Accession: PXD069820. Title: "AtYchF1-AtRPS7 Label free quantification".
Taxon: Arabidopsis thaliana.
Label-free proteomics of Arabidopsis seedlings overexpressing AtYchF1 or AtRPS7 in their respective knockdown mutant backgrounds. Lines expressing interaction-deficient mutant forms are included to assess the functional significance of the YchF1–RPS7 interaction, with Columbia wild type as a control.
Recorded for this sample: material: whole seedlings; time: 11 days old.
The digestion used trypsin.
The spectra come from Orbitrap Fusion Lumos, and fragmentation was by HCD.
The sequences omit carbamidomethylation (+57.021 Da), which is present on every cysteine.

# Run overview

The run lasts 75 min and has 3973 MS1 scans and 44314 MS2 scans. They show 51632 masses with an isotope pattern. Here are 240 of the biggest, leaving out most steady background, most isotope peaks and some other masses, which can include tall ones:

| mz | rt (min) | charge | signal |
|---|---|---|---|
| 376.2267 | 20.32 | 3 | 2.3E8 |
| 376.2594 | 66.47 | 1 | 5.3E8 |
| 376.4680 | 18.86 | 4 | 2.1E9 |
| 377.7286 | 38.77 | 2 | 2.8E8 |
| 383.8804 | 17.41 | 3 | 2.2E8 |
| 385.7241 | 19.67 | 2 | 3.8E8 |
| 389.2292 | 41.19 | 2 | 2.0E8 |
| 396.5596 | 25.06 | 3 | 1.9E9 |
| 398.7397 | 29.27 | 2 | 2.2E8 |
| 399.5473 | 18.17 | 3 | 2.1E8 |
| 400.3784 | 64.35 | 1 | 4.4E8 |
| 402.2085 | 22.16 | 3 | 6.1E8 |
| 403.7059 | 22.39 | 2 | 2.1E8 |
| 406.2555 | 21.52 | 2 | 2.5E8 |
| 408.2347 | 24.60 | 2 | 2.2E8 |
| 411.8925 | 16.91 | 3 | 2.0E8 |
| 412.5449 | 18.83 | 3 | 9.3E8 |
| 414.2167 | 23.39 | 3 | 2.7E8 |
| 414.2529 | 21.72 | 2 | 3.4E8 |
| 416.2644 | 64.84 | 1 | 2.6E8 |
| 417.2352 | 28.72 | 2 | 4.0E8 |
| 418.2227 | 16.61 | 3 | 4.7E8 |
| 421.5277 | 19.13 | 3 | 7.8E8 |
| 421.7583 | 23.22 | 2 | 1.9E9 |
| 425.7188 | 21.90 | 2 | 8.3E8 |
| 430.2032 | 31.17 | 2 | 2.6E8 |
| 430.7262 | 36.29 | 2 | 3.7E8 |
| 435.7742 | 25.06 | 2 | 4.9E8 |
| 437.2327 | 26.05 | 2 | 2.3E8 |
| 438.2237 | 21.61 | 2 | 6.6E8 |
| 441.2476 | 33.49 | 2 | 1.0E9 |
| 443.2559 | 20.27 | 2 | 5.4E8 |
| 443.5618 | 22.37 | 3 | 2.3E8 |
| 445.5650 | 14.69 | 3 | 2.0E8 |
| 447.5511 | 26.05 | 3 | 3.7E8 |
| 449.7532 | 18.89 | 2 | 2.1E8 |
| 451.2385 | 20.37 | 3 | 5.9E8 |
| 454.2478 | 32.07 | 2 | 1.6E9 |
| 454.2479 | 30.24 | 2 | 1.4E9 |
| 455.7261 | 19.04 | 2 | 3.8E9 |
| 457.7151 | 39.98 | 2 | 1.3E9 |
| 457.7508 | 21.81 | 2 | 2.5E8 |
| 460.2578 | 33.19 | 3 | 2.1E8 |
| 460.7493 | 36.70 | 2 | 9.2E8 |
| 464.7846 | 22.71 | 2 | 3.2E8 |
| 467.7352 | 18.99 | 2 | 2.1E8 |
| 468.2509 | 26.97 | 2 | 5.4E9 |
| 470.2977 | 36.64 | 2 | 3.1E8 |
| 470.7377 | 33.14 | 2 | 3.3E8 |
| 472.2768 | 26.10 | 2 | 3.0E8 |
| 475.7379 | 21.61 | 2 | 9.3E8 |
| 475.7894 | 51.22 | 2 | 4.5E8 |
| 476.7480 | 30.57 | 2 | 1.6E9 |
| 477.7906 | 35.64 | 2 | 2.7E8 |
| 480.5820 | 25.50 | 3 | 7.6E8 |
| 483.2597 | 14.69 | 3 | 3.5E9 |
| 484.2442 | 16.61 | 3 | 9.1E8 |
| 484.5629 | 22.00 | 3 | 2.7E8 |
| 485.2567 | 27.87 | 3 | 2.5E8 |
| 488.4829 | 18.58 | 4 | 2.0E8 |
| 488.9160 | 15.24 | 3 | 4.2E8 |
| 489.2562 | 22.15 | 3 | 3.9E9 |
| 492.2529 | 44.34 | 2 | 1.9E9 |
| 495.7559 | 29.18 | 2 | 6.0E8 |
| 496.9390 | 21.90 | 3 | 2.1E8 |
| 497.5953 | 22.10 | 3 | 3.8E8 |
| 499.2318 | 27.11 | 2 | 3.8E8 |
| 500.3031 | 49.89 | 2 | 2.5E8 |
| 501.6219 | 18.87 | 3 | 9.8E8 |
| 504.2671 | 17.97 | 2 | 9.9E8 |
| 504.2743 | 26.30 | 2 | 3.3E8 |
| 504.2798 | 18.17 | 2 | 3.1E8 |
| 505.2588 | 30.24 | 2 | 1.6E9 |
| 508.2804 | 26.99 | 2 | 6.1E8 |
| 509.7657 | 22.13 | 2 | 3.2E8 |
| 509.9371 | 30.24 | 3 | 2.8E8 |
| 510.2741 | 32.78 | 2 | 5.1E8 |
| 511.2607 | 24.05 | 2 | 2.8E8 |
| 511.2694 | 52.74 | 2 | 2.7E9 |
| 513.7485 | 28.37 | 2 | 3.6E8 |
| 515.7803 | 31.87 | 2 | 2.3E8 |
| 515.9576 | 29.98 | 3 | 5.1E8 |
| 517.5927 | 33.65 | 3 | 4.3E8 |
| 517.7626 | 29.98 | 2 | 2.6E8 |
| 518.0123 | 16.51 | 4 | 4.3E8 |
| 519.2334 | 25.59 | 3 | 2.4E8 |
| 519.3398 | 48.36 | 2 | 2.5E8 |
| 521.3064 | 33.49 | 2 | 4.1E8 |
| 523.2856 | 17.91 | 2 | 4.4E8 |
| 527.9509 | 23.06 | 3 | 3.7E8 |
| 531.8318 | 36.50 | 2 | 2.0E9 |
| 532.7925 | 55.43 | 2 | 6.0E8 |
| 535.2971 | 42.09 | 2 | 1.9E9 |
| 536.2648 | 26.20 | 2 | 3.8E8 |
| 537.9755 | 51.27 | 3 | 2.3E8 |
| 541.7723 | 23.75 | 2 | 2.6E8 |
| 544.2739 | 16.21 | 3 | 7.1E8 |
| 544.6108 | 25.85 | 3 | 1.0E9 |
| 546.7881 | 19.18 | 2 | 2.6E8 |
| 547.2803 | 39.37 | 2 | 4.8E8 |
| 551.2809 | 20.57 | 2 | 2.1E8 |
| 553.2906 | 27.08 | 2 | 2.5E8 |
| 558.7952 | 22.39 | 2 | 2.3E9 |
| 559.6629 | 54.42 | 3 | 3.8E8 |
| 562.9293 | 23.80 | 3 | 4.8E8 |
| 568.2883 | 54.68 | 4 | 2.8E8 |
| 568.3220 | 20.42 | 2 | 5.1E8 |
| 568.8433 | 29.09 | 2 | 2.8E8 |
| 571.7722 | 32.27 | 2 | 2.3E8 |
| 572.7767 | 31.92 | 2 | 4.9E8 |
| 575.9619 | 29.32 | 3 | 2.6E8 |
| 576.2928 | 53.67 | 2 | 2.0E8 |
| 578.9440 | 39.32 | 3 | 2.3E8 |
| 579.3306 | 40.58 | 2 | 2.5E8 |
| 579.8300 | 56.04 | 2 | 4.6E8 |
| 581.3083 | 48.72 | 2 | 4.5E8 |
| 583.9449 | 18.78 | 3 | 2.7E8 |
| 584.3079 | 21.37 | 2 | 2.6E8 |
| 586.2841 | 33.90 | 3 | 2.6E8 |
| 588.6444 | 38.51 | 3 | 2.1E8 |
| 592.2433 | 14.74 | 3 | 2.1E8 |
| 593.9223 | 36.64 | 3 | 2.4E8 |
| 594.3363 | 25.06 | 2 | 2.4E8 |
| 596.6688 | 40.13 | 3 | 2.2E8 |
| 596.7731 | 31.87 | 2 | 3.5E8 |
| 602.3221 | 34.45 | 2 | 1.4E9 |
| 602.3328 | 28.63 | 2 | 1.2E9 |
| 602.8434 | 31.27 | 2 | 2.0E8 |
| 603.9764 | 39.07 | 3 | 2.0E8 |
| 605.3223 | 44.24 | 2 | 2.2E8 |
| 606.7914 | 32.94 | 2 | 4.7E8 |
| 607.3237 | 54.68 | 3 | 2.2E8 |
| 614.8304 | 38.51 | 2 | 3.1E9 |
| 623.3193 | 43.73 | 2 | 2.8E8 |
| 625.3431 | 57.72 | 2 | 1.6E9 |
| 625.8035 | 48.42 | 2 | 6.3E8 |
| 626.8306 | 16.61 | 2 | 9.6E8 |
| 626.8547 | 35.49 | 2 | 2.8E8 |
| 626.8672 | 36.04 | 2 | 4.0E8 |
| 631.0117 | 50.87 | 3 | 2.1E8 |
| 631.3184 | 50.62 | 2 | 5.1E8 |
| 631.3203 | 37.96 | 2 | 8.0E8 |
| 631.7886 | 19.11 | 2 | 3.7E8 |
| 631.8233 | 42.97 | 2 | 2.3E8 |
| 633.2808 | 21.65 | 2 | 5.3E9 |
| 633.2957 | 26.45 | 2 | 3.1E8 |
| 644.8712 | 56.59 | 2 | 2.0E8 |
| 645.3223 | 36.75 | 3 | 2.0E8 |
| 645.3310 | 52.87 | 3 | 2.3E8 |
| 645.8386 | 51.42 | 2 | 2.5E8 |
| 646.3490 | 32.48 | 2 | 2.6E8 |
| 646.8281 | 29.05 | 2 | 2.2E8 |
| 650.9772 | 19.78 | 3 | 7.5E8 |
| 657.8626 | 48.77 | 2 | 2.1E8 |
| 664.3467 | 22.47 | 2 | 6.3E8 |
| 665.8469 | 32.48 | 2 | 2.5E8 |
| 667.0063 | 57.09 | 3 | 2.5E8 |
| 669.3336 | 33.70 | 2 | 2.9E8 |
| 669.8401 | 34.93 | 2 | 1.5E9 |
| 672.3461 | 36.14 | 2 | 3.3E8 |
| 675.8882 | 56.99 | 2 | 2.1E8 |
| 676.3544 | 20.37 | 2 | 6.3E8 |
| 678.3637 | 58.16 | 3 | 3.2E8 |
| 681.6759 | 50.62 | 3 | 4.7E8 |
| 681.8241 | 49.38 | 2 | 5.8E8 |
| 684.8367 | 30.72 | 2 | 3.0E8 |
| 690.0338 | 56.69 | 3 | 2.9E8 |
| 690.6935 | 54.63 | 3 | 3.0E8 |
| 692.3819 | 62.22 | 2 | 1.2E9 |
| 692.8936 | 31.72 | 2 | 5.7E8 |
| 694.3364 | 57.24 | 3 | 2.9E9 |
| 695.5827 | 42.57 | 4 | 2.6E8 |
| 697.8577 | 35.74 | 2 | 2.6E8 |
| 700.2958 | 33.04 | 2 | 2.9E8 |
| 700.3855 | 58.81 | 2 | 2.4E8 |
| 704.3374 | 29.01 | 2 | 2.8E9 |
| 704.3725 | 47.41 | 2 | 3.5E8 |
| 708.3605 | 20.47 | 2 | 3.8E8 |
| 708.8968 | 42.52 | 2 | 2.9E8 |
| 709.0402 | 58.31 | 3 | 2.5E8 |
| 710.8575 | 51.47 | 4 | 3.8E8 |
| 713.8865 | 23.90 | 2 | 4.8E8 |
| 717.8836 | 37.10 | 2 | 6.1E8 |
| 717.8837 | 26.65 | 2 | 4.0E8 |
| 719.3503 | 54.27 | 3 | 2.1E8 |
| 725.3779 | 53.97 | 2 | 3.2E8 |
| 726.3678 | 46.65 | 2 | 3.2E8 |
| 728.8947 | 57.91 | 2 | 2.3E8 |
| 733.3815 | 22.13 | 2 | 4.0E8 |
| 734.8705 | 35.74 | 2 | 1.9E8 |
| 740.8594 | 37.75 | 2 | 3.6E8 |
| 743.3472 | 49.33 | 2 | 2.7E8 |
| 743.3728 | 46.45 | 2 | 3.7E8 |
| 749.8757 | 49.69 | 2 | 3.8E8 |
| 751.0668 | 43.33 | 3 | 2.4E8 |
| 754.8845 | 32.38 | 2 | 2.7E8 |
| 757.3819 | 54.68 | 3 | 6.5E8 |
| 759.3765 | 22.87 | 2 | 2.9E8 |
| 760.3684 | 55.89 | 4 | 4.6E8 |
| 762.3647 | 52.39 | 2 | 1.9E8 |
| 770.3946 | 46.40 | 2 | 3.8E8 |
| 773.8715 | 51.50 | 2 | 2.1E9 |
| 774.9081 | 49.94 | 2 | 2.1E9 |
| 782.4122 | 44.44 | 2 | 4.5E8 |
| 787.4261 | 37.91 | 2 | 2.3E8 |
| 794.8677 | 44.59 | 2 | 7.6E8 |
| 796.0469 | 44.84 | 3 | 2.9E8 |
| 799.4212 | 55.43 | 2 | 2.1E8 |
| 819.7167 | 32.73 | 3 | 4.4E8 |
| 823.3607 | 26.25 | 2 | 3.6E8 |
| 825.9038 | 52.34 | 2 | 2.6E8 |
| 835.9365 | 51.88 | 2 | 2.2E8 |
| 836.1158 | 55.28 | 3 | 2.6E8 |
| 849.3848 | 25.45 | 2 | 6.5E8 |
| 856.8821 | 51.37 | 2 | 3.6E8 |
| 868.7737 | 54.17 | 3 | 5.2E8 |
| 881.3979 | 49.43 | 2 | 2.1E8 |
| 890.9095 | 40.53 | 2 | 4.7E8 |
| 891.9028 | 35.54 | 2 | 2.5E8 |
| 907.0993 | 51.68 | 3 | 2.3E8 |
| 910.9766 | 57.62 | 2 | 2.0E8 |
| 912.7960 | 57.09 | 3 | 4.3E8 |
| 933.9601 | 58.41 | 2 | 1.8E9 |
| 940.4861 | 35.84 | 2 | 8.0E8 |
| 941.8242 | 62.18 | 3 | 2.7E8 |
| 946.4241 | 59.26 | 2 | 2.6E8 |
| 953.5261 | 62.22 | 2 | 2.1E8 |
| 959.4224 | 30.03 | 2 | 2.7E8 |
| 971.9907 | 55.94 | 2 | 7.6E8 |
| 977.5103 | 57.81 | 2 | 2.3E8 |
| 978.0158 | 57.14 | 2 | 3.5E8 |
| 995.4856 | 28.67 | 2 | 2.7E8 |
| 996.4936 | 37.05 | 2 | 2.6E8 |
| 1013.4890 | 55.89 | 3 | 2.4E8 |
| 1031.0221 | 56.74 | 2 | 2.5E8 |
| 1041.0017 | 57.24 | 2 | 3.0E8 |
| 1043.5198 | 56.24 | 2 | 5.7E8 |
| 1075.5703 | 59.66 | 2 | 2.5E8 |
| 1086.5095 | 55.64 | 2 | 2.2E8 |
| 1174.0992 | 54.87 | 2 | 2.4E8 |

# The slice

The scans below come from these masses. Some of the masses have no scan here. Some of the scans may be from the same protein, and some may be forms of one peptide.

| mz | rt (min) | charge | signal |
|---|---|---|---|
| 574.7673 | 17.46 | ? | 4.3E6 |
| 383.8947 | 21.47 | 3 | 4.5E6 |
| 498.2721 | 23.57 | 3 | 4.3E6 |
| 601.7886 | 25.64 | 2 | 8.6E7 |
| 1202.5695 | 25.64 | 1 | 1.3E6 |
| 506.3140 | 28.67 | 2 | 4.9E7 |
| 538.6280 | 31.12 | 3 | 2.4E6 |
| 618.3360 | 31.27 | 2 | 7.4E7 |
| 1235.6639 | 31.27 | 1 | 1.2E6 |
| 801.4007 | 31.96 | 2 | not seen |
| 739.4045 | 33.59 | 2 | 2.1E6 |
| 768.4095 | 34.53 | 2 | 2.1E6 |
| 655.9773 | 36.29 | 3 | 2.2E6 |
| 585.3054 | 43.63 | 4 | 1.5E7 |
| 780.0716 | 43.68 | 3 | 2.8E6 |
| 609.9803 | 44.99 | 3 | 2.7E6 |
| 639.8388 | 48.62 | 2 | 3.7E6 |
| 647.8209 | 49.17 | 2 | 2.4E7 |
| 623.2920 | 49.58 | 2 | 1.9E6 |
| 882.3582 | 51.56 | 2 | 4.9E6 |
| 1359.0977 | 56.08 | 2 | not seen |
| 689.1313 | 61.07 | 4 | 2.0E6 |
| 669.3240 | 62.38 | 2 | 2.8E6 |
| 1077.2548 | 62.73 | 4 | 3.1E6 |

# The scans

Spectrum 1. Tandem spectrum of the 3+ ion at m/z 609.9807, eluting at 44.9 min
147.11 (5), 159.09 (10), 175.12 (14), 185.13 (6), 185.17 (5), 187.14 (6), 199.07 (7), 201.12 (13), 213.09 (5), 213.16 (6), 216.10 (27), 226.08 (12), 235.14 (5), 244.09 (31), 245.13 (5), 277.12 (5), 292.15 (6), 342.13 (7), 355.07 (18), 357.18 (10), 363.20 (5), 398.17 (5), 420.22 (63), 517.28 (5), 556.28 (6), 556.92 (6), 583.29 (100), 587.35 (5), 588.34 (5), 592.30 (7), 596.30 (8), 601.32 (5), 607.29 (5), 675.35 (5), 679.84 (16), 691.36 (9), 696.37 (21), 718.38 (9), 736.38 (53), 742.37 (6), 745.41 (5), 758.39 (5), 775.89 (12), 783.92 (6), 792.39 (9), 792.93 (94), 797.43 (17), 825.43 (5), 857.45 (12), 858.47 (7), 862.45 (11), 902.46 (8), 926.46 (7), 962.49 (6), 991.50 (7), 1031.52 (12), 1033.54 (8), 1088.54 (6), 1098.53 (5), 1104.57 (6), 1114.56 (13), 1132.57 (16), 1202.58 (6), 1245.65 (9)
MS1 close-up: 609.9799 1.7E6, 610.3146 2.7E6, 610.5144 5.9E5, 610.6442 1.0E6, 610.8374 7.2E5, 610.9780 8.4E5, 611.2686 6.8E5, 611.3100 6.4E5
Suggested sequence: NEIIRFEETLYGTSR, probability 99%
Fragment ions:
ion	m/z
y1	175.12
a2	216.10
b2-18	226.08
b2	244.09
y2-17	245.13
int FE	277.12
y5^2	292.15
b3	357.18
y3	363.20
y4	420.22
y5	583.29
y11^2	679.84
y6	696.37
y12^2	736.38
y13-18^2	783.92
y13^2	792.93
y14^2	857.45
y8	926.46
b8	1031.52
a9	1104.57
b9-18	1114.56
b9	1132.57
b10	1245.65

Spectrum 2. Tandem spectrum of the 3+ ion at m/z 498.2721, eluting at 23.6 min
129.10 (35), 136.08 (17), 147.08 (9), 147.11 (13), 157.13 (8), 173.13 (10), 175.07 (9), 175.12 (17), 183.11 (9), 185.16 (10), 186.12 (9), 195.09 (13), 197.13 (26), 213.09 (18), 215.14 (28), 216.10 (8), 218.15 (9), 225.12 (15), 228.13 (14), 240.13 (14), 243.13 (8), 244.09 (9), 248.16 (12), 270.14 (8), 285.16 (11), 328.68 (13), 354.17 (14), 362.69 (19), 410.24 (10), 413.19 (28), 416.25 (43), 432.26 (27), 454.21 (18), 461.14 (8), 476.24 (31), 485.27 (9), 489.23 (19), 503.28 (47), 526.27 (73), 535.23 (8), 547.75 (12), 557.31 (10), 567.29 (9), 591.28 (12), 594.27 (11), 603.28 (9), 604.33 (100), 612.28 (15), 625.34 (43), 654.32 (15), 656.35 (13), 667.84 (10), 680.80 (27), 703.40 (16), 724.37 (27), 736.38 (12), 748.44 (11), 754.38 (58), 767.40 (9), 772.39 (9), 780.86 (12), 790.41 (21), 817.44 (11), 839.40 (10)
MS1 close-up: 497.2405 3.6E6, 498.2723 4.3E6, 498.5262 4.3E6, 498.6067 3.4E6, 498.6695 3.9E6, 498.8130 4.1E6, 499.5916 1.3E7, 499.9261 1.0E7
Suggested sequence: EKGIFTNVTSPTAK, probability 99%
Fragment ions:
ion	m/z
y1-18	129.10
y1	147.11
y2	218.15
b2-18	240.13
int PTA	270.14
b4-18	410.24
y4	416.25
y5-18	485.27
y5	503.28
b5-18	557.31
y6	604.33
y7	703.40
b7-18	772.39
b7	790.41
y8	817.44

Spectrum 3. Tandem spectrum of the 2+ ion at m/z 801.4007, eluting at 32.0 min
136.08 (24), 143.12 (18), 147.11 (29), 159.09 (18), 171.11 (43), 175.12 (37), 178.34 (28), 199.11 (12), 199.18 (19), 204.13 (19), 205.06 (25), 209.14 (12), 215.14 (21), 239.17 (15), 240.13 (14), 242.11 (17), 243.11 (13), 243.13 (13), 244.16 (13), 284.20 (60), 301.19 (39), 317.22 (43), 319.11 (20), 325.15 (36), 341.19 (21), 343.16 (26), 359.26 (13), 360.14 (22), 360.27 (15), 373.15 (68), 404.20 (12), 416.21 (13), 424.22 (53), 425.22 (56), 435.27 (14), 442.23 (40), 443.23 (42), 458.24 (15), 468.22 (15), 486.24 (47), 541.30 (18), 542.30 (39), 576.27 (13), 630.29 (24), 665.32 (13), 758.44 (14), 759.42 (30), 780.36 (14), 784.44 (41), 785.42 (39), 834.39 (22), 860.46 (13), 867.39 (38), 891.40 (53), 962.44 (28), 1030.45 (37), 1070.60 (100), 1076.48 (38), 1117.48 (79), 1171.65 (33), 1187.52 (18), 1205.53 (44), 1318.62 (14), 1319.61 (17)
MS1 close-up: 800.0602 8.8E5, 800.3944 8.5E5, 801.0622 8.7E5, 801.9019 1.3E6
Suggested sequence: GLLIENAGGFSSDGHK, probability 99%
Fragment ions:
ion	m/z
a2	143.12
y1	147.11
b2	171.11
int NAG	243.11
b3	284.20
y3	341.19
y6	630.29
y8	834.39
y9	891.40
y10	962.44
y11	1076.48
y12-18	1187.52
y12	1205.53
b14	1318.62
b14 M+1	1319.61

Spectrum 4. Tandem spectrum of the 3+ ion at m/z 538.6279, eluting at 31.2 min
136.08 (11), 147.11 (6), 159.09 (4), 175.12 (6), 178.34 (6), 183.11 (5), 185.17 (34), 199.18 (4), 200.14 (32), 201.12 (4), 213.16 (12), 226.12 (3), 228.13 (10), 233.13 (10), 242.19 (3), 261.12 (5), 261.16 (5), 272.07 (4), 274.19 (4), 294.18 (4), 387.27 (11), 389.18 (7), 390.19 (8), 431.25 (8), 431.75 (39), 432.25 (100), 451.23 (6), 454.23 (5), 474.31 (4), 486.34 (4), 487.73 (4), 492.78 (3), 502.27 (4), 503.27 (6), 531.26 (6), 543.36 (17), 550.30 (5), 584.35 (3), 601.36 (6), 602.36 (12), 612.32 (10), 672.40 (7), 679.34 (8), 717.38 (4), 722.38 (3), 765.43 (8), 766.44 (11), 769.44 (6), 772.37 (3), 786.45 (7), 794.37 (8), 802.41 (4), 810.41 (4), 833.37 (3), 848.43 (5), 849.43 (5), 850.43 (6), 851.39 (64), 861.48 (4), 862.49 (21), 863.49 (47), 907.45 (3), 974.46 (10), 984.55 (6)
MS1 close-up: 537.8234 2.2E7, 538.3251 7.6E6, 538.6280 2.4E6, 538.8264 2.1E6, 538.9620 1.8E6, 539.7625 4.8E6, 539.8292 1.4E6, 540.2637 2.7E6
Suggested sequence: ECLKVPTNEGVLVR, probability 90%
Fragment ions:
ion	m/z
y1	175.12
b2-18	272.07
y2	274.19
y3	387.27
y4	486.34
y9^2	492.78
b4	531.26
y5	543.36
b5-18	612.32
y6	672.40
y7	786.45
y9	984.55

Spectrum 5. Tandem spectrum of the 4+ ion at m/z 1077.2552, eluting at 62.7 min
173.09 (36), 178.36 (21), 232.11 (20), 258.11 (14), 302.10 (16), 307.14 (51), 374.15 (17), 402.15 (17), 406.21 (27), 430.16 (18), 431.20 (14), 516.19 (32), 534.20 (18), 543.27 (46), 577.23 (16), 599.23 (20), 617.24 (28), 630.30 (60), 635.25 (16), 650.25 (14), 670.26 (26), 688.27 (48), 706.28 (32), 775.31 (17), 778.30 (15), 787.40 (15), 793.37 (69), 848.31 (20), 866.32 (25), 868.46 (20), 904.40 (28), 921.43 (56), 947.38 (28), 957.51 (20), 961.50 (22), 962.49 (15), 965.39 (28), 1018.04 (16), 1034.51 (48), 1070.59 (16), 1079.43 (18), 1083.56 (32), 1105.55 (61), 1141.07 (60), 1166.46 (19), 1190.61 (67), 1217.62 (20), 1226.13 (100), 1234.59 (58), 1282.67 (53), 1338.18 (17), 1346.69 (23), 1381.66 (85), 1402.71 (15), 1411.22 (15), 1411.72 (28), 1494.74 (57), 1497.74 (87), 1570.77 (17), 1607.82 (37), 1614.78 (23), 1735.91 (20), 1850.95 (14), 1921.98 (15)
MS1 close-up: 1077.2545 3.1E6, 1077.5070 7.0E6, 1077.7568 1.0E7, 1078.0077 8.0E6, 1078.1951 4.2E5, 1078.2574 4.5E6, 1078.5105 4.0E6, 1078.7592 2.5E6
Suggested sequence: TASCGGTACVNSFGDEQLAVDMLADKLLFEALQYSHVCK, probability 99%
Fragment ions:
ion	m/z
b2	173.09
int EQ	258.11
int GDE	302.10
y2	307.14
int CVN	374.15
b4-18	402.15
y3	406.21
int GDEQ	430.16
int DMLA	431.20
b6-18	516.19
b6	534.20
y4	543.27
b7-18	617.24
y5	630.30
b7	635.25
b8-18	688.27
b8	706.28
y6	793.37
b9	866.32
y14^2	868.46
y7-17	904.40
y7	921.43
b10-18	947.38
y16^2	961.50
b10	965.39
y17^2	1018.04
y8	1034.51
b11	1079.43
y18^2	1083.56
y9	1105.55
y19^2	1141.07
b12	1166.46
y20^2	1190.61
y21-17^2	1217.62
y21^2	1226.13
y10	1234.59
y22^2	1282.67
y23-17^2	1338.18
y23^2	1346.69
y11	1381.66
y24-17^2	1402.71
y24^2	1411.22
y24^2 M+1	1411.72
y12	1494.74
y27^2	1570.77
y13	1607.82
y14	1735.91
y15	1850.95
y16	1921.98

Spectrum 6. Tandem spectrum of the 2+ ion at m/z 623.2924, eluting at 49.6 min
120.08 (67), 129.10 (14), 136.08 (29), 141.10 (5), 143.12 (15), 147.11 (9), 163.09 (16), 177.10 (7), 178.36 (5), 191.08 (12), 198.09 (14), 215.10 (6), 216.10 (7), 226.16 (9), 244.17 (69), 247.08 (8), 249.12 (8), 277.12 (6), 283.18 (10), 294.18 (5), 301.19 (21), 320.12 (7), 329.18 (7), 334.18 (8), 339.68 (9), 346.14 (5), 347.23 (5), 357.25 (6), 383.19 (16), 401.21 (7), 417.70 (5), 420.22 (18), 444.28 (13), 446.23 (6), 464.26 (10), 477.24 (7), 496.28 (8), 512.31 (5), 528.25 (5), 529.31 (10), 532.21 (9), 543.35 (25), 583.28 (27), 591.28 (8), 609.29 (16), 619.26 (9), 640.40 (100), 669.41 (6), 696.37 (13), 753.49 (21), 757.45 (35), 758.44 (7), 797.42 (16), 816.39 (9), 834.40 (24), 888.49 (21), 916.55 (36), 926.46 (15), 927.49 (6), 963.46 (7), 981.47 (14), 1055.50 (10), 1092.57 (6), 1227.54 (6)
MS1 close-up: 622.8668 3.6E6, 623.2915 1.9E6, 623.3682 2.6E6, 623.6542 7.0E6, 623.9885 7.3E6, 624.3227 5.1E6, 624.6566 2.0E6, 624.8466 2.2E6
Against scan 1, this peptide measures about 582.35 Da lighter. Shared peaks include scan 1's y4, y5, y6 and y8.
Suggested sequence: (carb)-FEETLYGTSR, probability 90%
Fragment ions:
ion	m/z
imm. F	120.08
imm. Y	136.08
a1	163.09
b1	191.08
b2	320.12
int LYG	334.18
y4	420.22
y9^2	528.25
b4-18	532.21
y5	583.28
y6	696.37
y7	797.42
y8	926.46
y9	1055.50

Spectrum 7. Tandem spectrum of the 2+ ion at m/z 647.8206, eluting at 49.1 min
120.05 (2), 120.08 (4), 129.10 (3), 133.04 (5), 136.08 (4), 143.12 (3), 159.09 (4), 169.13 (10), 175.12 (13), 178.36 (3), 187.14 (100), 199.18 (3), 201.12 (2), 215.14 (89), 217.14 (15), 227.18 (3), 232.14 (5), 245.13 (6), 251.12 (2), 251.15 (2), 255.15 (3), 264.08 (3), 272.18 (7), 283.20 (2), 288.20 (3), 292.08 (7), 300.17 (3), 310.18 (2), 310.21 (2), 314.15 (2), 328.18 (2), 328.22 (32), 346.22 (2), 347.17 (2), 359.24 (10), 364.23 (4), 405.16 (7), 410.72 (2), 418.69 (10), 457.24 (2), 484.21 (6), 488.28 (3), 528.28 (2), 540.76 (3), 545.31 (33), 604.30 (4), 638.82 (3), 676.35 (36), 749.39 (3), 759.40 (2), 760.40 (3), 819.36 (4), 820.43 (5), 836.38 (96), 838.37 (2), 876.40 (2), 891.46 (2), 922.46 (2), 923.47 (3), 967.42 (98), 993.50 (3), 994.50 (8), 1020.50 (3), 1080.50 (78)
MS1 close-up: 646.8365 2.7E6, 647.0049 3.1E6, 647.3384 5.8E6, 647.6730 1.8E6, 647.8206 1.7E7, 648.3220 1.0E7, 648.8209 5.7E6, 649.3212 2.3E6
Suggested sequence: TLLMCMGEALR, probability 99%
Fragment ions:
ion	m/z
imm. C(cam)	133.04
y1	175.12
a2	187.14
int LL-28	199.18
b2	215.14
int LM-28	217.14
int LL	227.18
int LM	245.13
int MC-28	264.08
y2	288.20
int MC	292.08
b3-18	310.21
b3	328.22
y3	359.24
int LMC	405.16
y7^2	418.69
y8^2	484.21
y4	488.28
y5-17	528.28
y9^2	540.76
y5	545.31
parent-18^2	638.82
y6	676.35
y7-17	819.36
y7	836.38
y8	967.42
y9	1080.50
Probably co-isolated: HLIPSSNAVESTVFFYK (3+), giving b2 251.15, y2 310.18, b3 364.23, y3 457.24, b7 749.39, b8 820.43, y7 891.46, y8 1020.50

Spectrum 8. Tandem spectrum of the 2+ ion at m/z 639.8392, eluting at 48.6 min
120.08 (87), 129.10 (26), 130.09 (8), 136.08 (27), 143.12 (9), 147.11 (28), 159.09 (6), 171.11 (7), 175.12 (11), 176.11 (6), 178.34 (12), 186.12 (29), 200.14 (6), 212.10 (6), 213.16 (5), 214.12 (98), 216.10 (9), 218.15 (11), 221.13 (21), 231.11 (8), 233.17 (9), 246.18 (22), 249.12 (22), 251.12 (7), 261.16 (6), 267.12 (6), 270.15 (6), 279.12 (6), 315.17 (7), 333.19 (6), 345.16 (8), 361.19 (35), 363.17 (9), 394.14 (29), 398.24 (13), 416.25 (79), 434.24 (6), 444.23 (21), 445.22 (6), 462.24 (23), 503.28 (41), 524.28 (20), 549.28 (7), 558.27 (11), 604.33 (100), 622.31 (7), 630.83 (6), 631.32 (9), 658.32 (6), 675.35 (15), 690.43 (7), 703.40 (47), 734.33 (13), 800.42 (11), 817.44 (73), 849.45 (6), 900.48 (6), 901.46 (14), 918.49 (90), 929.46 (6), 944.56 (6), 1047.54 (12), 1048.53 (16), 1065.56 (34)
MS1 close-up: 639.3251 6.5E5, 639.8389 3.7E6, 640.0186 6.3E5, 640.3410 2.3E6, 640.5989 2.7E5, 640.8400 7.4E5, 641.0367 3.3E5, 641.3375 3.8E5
Against scan 2, this peptide measures about 214.13 Da lighter. The peaks in common include scan 2's y1, y2, y4, y5, y6, y7 and y8.
Suggested sequence: (carb)-GIFTNVTSPTAK, probability 90%
Fragment ions:
ion	m/z
imm. F	120.08
y1-18	129.10
y1-17	130.09
y1	147.11
a2	186.12
y2-18	200.14
b2	214.12
int TN	216.10
y2	218.15
int FT-28	221.13
int FT-18	231.11
int IF-28	233.17
int FT	249.12
int IF	261.16
int PTA	270.15
int TNV	315.17
a3	333.19
int FTN-18	345.16
b3	361.19
int FTN	363.17
y4-18	398.24
y4	416.25
a4	434.24
b4-18	444.23
b4	462.24
y5	503.28
y10-18^2	524.28
b5-18	558.27
y6	604.33
parent-18^2	630.83
parent-17^2	631.32
b6-17	658.32
b6	675.35
y7	703.40
y8-17	800.42
y8	817.44
y9-18	900.48
y9-17	901.46
y9	918.49
y10-18	1047.54
y10-17	1048.53
y10	1065.56

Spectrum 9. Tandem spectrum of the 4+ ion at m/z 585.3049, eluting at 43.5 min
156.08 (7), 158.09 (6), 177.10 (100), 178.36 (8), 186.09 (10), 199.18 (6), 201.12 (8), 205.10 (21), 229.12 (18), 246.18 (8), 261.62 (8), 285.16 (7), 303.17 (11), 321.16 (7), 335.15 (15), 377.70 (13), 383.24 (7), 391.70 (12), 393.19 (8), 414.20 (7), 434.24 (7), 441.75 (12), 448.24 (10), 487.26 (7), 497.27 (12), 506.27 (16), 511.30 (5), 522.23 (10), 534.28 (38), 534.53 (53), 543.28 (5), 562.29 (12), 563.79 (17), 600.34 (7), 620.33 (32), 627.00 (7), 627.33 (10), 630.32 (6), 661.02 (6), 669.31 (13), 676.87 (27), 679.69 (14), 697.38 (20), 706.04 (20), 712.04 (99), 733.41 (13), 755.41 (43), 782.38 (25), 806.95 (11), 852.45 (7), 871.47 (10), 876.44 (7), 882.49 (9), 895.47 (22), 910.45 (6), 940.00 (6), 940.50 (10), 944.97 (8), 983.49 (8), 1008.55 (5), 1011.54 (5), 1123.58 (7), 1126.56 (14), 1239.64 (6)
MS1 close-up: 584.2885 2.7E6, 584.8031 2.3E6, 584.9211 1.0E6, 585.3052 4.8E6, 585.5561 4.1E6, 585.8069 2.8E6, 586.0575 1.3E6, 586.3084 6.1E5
Suggested sequence: GFPGTHEFLLLDEGKWQHVK, probability 99%
Fragment ions:
ion	m/z
a2	177.10
int LD-28	201.12
b2	205.10
int LD	229.12
y2	246.18
y3	383.24
int PGTH	393.19
y7^2	441.75
y8-18^2	497.27
y8^2	506.27
y4	511.30
int PGTHE	522.23
y18^4	534.28
y18^4 M+1	534.53
y9^2	563.79
y10^2	620.33
y15^3	627.00
y15^3 M+1	627.33
int PGTHEF	669.31
y11^2	676.87
y17^3	679.69
y5	697.38
y18^3	712.04
y12^2	733.41
y13^2	806.95
y14^2	871.47
y7	882.49
y15^2	940.00
y15^2 M+1	940.50
y8	1011.54
y9	1126.56
y10	1239.64

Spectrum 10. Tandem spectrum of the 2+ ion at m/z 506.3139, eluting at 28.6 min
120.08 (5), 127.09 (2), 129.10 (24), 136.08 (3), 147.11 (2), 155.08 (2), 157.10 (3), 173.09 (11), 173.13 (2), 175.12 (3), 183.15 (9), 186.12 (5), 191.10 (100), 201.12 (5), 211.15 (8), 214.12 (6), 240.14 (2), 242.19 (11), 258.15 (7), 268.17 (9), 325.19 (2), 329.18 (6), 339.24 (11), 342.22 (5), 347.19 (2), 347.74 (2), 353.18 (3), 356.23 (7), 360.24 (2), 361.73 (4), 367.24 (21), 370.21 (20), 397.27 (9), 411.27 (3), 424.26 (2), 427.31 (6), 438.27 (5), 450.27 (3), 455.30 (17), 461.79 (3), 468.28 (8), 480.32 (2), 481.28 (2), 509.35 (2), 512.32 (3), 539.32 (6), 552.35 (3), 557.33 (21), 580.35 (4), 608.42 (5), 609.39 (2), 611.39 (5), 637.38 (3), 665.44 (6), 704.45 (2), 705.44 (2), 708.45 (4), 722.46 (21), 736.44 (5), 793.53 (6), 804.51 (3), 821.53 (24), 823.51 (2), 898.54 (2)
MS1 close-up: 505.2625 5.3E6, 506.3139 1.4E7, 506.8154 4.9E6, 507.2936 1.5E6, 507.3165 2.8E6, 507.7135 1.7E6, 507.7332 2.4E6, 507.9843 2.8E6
Suggested sequence: LKNVPIGVTA, probability 99%
Fragment ions:
ion	m/z
int GV-28	129.10
int GV	157.10
y2-18	173.09
int VT-28	173.13
int PI-28	183.15
int NV-28	186.12
y2	191.10
int VT	201.12
int PI	211.15
int NV	214.12
int GVT-18	240.14
b2	242.19
int GVT	258.15
b5-17^2	268.17
y4-18	329.18
int KNV	342.22
y4	347.19
b3	356.23
b7^2	361.73
int VPIG	367.24
b8^2	411.27
int NVPI	424.26
a4	427.31
b4-17	438.27
b4	455.30
b9^2	461.79
int PIGVT	468.28
y6-18	539.32
b5	552.35
y6	557.33
b6	665.44
b7-18	704.45
b7-17	705.44
b7	722.46
a8	793.53
b8-17	804.51
b8	821.53
y9	898.54

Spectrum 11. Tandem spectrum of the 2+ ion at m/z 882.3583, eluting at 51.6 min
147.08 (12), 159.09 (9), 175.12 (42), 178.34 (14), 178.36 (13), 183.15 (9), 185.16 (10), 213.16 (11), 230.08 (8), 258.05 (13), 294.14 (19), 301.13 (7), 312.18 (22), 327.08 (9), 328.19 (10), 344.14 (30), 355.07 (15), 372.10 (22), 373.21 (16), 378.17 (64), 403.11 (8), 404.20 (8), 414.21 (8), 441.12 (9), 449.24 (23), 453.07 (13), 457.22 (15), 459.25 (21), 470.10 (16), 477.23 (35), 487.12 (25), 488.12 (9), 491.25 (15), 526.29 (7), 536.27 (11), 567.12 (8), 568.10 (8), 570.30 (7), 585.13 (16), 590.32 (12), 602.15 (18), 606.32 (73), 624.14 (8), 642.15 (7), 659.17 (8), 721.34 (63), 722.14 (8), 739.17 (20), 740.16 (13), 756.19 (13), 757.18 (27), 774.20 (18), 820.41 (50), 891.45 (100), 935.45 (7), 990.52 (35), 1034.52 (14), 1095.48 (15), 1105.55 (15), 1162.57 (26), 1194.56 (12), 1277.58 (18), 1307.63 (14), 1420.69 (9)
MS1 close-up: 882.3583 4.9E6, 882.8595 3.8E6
Suggested sequence: unknown

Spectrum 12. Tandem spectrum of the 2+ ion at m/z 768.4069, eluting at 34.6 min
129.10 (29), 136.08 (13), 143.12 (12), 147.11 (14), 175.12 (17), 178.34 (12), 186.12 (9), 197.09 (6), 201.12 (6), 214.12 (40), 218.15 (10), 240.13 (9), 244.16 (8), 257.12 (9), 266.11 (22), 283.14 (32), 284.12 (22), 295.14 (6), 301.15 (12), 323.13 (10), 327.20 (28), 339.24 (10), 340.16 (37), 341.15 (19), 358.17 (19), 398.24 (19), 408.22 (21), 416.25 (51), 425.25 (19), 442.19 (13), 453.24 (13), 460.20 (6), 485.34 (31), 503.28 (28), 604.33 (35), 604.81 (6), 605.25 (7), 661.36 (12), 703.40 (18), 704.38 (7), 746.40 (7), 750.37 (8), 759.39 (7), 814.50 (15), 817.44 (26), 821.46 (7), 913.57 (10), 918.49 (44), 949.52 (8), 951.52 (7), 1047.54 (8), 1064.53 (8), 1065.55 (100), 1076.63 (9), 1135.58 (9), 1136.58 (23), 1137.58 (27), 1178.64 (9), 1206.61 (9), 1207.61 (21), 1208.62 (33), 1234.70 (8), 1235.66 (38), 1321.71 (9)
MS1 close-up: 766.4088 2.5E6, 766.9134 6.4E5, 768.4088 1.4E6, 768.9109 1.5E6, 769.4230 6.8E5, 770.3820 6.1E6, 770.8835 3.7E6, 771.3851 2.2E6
Compared with scan 2, the neutral mass is about 43.00 Da heavier. The peaks in common include scan 2's y1, y2, y4, y5, y6, y7 and y8.
Suggested sequence: EK(carb)GIFTNVTSPTAK, probability 75%; (carb)-EKGIFTNVTSPTAK, probability 10%
Fragment ions under the best match:
ion	m/z
y1-18	129.10
y1	147.11
int NV-28	186.12
y2-17	201.12
int NV	214.12
y2	218.15
b2-18	283.14
b2-17	284.12
b2	301.15
b3-18	340.16
b3-17	341.15
b3	358.17
y4-18	398.24
y4	416.25
b4-18	453.24
y5	503.28
y6	604.33
y7	703.40
y8	817.44
y9	918.49
y10-18	1047.54
y10	1065.55
y11	1178.64
y12	1235.66

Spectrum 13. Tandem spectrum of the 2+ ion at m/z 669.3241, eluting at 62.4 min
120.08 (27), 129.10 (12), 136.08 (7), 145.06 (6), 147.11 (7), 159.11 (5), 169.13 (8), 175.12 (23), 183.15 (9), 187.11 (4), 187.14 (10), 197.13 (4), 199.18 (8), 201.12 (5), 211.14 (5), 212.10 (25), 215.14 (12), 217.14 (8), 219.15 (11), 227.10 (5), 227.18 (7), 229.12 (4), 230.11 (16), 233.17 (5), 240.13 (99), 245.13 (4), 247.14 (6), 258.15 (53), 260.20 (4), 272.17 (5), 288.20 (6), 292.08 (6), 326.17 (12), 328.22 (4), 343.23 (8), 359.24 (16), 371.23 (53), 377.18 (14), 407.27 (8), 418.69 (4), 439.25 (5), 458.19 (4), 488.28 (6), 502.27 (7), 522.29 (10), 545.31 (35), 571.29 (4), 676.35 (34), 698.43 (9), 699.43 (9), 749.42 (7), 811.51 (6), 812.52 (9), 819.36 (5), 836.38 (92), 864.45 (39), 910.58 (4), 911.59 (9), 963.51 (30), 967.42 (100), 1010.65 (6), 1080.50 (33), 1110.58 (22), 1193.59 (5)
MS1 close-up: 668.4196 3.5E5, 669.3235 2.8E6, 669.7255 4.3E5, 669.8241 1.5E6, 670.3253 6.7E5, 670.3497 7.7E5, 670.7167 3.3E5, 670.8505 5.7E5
Relative to scan 7, this peptide measures about 43.01 Da heavier. The peaks in common include that scan's y3, y4, y5, y6, y7, y7^2, y8 and y9. Moved by the same mass: that scan's b2 to 258.15, b3 to 371.23.
Suggested sequence: (carb)-TLLMCMGEALR, probability 90%
Fragment ions:
ion	m/z
b1	145.06
y1	175.12
int LL-28	199.18
int LM-28	217.14
int LL	227.18
b2-18	240.13
int LM	245.13
b2	258.15
y2	288.20
int MC	292.08
a3	343.23
y3	359.24
b3	371.23
y7^2	418.69
y4	488.28
b4	502.27
y5	545.31
y6	676.35
y7-17	819.36
y7	836.38
y8	967.42
y9	1080.50
y10	1193.59

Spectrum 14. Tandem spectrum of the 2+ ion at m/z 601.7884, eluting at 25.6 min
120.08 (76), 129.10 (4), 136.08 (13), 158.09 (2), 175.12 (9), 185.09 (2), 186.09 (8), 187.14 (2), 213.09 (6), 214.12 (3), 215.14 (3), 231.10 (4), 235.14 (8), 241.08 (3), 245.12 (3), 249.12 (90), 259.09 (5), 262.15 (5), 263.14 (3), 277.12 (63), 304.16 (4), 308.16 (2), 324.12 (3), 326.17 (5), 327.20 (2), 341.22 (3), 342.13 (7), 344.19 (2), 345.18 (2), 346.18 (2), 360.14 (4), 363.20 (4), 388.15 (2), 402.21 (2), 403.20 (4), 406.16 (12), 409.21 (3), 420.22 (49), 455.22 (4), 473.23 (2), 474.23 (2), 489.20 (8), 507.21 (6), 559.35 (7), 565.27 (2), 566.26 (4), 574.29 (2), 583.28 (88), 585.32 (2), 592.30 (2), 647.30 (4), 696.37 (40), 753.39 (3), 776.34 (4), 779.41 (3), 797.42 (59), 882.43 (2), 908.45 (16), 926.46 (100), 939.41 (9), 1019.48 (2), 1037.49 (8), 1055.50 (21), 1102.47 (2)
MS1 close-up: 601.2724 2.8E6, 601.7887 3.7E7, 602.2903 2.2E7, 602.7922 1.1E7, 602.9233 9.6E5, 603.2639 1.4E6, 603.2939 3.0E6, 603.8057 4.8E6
Relative to scan 6, this peptide measures about 43.01 Da lighter. Shared peaks include that scan's y4, y5, y6, y7, y8 and y9. Moved by the same mass: scan 6's b2 to 277.12.
Suggested sequence: FEETLYGTSR, probability 99%
Fragment ions:
ion	m/z
imm. F	120.08
imm. Y	136.08
y1-17	158.09
y1	175.12
int TL-28	187.14
int ET-18	213.09
int TL	215.14
int ET	231.10
int EE-18	241.08
y2-17	245.12
a2	249.12
int EE	259.09
y2	262.15
b2	277.12
int EET-18	342.13
y3-17	346.18
int EET	360.14
y3	363.20
b3-18	388.15
y4-18	402.21
y4-17	403.20
b3	406.16
y4	420.22
y8-17^2	455.22
b4-18	489.20
b4	507.21
y5-18	565.27
y5-17	566.26
y5	583.28
y6	696.37
y7-18	779.41
y7	797.42
y8-18	908.45
y8	926.46
y9-18	1037.49
y9	1055.50

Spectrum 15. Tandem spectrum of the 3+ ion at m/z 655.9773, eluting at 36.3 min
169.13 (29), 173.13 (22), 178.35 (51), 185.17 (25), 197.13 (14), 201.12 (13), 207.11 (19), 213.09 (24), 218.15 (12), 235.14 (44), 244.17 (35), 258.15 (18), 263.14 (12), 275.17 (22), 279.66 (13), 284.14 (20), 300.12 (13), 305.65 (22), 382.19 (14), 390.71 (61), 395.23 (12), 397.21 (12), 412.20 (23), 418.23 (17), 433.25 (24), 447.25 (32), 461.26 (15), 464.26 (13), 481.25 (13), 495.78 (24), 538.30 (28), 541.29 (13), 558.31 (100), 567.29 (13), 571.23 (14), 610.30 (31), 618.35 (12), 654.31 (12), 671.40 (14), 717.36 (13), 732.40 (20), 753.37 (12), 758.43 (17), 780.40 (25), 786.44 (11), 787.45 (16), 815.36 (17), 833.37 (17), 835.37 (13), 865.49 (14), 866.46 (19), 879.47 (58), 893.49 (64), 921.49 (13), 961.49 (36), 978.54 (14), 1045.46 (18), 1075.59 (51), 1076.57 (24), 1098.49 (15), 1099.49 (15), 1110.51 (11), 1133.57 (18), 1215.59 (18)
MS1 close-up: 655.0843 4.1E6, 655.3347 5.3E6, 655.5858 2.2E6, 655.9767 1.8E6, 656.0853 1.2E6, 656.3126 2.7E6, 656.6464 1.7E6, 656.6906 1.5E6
Suggested sequence: VYCTHTAPDYSLPWQK, probability 99%
Fragment ions:
ion	m/z
a2	235.14
y2-17	258.15
b2	263.14
y2	275.17
y4^2	279.66
int PWQ	412.20
y3	461.26
y4-17	541.29
y4	558.31
y9^2	567.29
y5	671.40
y6	758.43
b7-18	815.36
b7	833.37
y7	921.49
b9	1045.46
y9	1133.57
Probably co-isolated: KGGTEHLGLPVFNTVAEAK (3+), giving y2 218.15, y4 418.23, b6 610.30, y6 618.35, y7 732.40, b8 780.40, y8 879.47, b9 893.49, y9 978.54, y10 1075.59

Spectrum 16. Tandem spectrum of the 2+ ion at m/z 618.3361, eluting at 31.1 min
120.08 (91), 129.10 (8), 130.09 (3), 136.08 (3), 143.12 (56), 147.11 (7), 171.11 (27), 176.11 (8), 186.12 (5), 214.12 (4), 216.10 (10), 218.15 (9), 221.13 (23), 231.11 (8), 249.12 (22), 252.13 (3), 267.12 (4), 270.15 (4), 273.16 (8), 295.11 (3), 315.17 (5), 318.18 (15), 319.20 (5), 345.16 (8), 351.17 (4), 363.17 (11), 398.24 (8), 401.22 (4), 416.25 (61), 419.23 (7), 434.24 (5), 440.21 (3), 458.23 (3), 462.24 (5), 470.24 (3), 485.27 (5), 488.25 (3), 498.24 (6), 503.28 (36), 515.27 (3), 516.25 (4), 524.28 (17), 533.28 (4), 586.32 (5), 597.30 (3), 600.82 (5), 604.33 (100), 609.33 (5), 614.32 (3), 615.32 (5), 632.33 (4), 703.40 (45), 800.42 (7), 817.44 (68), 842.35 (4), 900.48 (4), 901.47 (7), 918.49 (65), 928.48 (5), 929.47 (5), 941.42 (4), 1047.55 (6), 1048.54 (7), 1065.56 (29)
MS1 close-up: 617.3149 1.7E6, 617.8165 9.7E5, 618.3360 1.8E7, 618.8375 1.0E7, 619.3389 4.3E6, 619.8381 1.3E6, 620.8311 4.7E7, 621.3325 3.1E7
Against scan 8, the neutral mass is about 43.01 Da lighter. The peaks in common include scan 8's y2, y4, y5, y6, y7, y8, y9 and y10. Shifted by that mass: that scan's b2 to 171.11, b3 to 318.18, b4 to 419.23.
Suggested sequence: GIFTNVTSPTAK, probability 99%
Fragment ions:
ion	m/z
imm. F	120.08
y1-18	129.10
y1-17	130.09
a2	143.12
y1	147.11
b2	171.11
int NV-28	186.12
int NV	214.12
int TN	216.10
y2	218.15
int FT-28	221.13
int FT-18	231.11
int FT	249.12
int PTA-18	252.13
int PTA	270.15
int TNV	315.17
b3	318.18
y3	319.20
int FTN-18	345.16
int FTN	363.17
y4-18	398.24
b4-18	401.22
y4	416.25
b4	419.23
int FTNV	462.24
y5-18	485.27
y5	503.28
b5-18	515.27
y10-18^2	524.28
y6-18	586.32
y6	604.33
parent-18^2	609.33
b6-17	615.32
y7	703.40
y8-17	800.42
y8	817.44
y9-18	900.48
y9-17	901.47
y9	918.49
y10-18	1047.55
y10-17	1048.54
y10	1065.56

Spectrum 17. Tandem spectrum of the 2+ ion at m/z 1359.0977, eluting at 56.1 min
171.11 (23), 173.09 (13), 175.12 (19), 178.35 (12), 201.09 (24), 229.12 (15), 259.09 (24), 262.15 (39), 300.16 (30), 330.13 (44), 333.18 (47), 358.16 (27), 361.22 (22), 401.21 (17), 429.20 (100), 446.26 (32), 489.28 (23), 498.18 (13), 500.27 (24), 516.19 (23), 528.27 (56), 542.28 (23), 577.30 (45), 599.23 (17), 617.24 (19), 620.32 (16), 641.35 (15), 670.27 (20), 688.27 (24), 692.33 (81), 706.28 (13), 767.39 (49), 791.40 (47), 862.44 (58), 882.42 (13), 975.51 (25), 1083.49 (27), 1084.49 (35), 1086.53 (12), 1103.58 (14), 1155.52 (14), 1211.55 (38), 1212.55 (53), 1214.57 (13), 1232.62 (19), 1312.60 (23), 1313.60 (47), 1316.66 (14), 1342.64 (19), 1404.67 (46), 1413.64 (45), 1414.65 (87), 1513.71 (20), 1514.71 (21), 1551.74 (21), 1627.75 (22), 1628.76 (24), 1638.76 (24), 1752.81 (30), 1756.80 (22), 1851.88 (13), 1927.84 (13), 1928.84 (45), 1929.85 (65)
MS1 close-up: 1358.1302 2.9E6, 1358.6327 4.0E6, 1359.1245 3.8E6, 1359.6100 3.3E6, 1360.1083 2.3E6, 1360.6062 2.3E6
Compared with scan 5, the neutral mass is about 1588.81 Da lighter. Recurring here: that scan's b2 and b8. Shifted by that mass: that scan's y16 to 333.18 (y3 here).
Suggested sequence: TASCGGTACVNSFGDEQLAVDMLADK, probability 99%
Fragment ions:
ion	m/z
b2	173.09
int LAD	300.16
y3	333.18
y4	446.26
b6-18	516.19
y5	577.30
b7-18	617.24
b8-18	688.27
y6	692.33
b8	706.28
y7	791.40
y8	862.44
y9	975.51
y20-18^2	1083.49
y10	1103.58
y11	1232.62
y13	1404.67
y14	1551.74
y15	1638.76
y16	1752.81
y17	1851.88

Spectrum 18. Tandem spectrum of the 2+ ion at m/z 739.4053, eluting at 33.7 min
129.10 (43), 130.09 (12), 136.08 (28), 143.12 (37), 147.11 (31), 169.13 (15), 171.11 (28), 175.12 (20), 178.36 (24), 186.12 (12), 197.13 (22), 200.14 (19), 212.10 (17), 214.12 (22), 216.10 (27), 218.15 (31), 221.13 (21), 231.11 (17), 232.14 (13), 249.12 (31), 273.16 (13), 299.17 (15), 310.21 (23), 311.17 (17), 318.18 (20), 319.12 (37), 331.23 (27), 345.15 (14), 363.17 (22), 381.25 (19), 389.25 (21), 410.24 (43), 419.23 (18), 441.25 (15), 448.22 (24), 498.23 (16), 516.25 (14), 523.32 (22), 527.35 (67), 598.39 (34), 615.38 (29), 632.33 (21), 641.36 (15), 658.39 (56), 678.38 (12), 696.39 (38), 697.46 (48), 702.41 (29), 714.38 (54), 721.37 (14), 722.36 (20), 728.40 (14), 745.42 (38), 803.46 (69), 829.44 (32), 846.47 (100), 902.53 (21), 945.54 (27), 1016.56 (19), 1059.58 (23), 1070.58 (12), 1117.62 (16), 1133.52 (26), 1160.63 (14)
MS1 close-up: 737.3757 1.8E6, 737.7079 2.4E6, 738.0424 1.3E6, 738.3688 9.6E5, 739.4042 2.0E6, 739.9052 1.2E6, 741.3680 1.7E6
Compared with scan 16, the neutral mass is about 242.14 Da heavier. Recurring here: scan 16's b2, b3, b4, y1 and y2. Moved by the same mass: scan 16's y4 to 658.39 (y6 here), y5 to 745.42 (y7 here), y6 to 846.47 (y8 here), y7 to 945.54 (y9 here), y8 to 1059.58 (y10 here).
Suggested sequence: GIFTNVTSPTAK(carb)AK, probability 90%
Fragment ions:
ion	m/z
y1-18	129.10
y1-17	130.09
a2	143.12
y1	147.11
b2	171.11
y2-18	200.14
y2	218.15
b3	318.18
int FTN-18	345.15
int FTN	363.17
y3	389.25
b4	419.23
int PTAK(carb)	441.25
b5-17	516.25
b6	632.33
y6-17	641.36
y6	658.39
y7-17	728.40
y7	745.42
y8-17	829.44
y8	846.47
y9	945.54
y10	1059.58
y11	1160.63

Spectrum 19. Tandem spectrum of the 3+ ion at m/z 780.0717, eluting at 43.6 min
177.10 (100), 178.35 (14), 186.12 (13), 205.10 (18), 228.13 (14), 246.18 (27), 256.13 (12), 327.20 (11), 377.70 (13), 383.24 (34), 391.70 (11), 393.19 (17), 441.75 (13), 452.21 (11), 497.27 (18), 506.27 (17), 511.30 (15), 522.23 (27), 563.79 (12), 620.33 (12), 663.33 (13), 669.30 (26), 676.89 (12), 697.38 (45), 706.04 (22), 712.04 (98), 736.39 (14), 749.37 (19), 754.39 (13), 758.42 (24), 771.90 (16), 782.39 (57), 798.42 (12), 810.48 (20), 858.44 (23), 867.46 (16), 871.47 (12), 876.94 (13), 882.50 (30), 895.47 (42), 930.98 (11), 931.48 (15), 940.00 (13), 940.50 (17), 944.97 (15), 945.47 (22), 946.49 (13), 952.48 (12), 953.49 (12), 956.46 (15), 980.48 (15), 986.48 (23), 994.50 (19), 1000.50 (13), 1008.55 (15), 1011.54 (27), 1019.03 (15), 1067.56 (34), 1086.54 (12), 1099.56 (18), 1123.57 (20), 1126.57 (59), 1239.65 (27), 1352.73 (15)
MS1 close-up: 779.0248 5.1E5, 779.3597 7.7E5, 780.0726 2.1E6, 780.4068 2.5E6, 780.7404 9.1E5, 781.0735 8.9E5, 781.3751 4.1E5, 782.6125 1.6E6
Same neutral mass as scan 9, at another charge and at about the same time. Recurring here: that scan's y8^2, y9, y9^2, y10, y10^2, y14^2, y15^2 and y18^3.
Suggested sequence: GFPGTHEFLLLDEGKWQHVK, probability 99%
Fragment ions:
ion	m/z
a2	177.10
int GK	186.12
b2	205.10
y2	246.18
int PGT	256.13
y3	383.24
int PGTH	393.19
y7^2	441.75
int WQH	452.21
y8-18^2	497.27
y8^2	506.27
y4	511.30
int PGTHE	522.23
y9^2	563.79
y10^2	620.33
int PGTHEF	669.30
y5	697.38
y18^3	712.04
y14^2	871.47
y7	882.50
y15-17^2	931.48
y15^2	940.00
y15^2 M+1	940.50
b9	986.48
y8-17	994.50
y8	1011.54
y17^2	1019.03
y18^2	1067.56
b10	1099.56
y9	1126.57
y10	1239.65
y11	1352.73

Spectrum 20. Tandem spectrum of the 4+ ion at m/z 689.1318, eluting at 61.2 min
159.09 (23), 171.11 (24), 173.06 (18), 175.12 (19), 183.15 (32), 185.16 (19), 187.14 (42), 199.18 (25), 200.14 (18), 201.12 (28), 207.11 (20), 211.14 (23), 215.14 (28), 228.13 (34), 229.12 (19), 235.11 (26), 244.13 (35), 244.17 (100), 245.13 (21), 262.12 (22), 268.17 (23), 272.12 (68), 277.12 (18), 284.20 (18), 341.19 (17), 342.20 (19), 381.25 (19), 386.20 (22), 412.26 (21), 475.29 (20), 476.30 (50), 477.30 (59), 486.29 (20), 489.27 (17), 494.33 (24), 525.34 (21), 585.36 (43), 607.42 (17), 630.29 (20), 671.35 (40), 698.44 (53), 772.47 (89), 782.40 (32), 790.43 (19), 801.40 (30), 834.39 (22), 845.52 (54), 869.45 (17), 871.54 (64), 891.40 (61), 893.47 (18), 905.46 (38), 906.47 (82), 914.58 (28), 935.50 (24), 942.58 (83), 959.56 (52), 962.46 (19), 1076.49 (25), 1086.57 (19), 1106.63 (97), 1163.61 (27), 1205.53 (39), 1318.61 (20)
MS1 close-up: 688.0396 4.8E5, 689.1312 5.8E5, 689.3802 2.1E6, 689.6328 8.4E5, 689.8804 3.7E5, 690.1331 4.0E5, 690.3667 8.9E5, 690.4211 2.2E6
Relative to scan 3, the neutral mass is about 1151.71 Da heavier. Shared peaks include that scan's y3, y6, y8, y9, y11 and y12.
Suggested sequence: LRLLFEVAPLGLLIENAGGFSSDGHK, probability 90%
Fragment ions:
ion	m/z
int GGF	262.12
int VAP	268.17
int LGL	284.20
y3	341.19
int VAPL	381.25
int LFEV	489.27
int PLGLL	494.33
int PLGLLI	607.42
y6	630.29
b6	772.47
y16^2	801.40
y8	834.39
b7	871.54
y9	891.40
y18^2	906.47
a8	914.58
b8	942.58
y11	1076.49
y12	1205.53
y13	1318.61

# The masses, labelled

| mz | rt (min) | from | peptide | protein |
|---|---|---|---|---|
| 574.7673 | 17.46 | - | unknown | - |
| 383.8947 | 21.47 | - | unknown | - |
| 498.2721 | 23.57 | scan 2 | EKGIFTNVTSPTAK | At3g55800 |
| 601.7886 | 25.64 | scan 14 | FEETLYGTSR | At3g55800 |
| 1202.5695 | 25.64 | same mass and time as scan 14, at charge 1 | FEETLYGTSR | At3g55800 |
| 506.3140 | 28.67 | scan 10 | LKNVPIGVTA | At3g55800 |
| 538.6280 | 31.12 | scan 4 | ECLKVPTNEGVLVR | DEGP2 |
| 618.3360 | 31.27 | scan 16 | GIFTNVTSPTAK | At3g55800 |
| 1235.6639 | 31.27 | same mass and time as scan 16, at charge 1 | GIFTNVTSPTAK | At3g55800 |
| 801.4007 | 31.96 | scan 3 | GLLIENAGGFSSDGHK | At3g55800 |
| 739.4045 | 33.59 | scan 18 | GIFTNVTSPTAK(carb)AK | At3g55800 |
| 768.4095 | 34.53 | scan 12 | EK(carb)GIFTNVTSPTAK (site uncertain) | At3g55800 |
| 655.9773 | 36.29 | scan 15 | VYCTHTAPDYSLPWQK | DEGP2 |
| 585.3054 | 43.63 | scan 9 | GFPGTHEFLLLDEGKWQHVK | At3g55800 |
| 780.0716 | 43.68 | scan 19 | GFPGTHEFLLLDEGKWQHVK | At3g55800 |
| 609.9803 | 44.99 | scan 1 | NEIIRFEETLYGTSR | At3g55800 |
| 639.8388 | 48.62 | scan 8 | (carb)-GIFTNVTSPTAK | At3g55800 |
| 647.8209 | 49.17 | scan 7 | TLLMCMGEALR | At3g55800 |
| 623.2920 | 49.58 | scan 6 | (carb)-FEETLYGTSR | At3g55800 |
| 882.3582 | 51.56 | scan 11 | unknown | - |
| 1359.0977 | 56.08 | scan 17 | TASCGGTACVNSFGDEQLAVDMLADK | At3g55800 |
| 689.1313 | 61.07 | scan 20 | LRLLFEVAPLGLLIENAGGFSSDGHK | At3g55800 |
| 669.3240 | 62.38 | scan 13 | (carb)-TLLMCMGEALR | At3g55800 |
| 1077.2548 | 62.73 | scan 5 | TASCGGTACVNSFGDEQLAVDMLADKLLFEALQYSHVCK | At3g55800 |

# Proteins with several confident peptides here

- Scans 1, 2, 3, 5, 6, 7, 8, 9, 10, 12, 13, 14, 16, 17, 18, 19 and 20: 12 peptides of Sedoheptulose-1,7-bisphosphatase, chloroplastic (At3g55800, P46283). These scans cover residues 95-105, 113-151, 231-250, 306-347 and 369-393 of its 393 residues.
- Scans 4 and 15: 2 peptides of Protease Do-like 2, chloroplastic (DEGP2, O82261). These scans cover residues 121-136 and 337-350 of its 607 residues.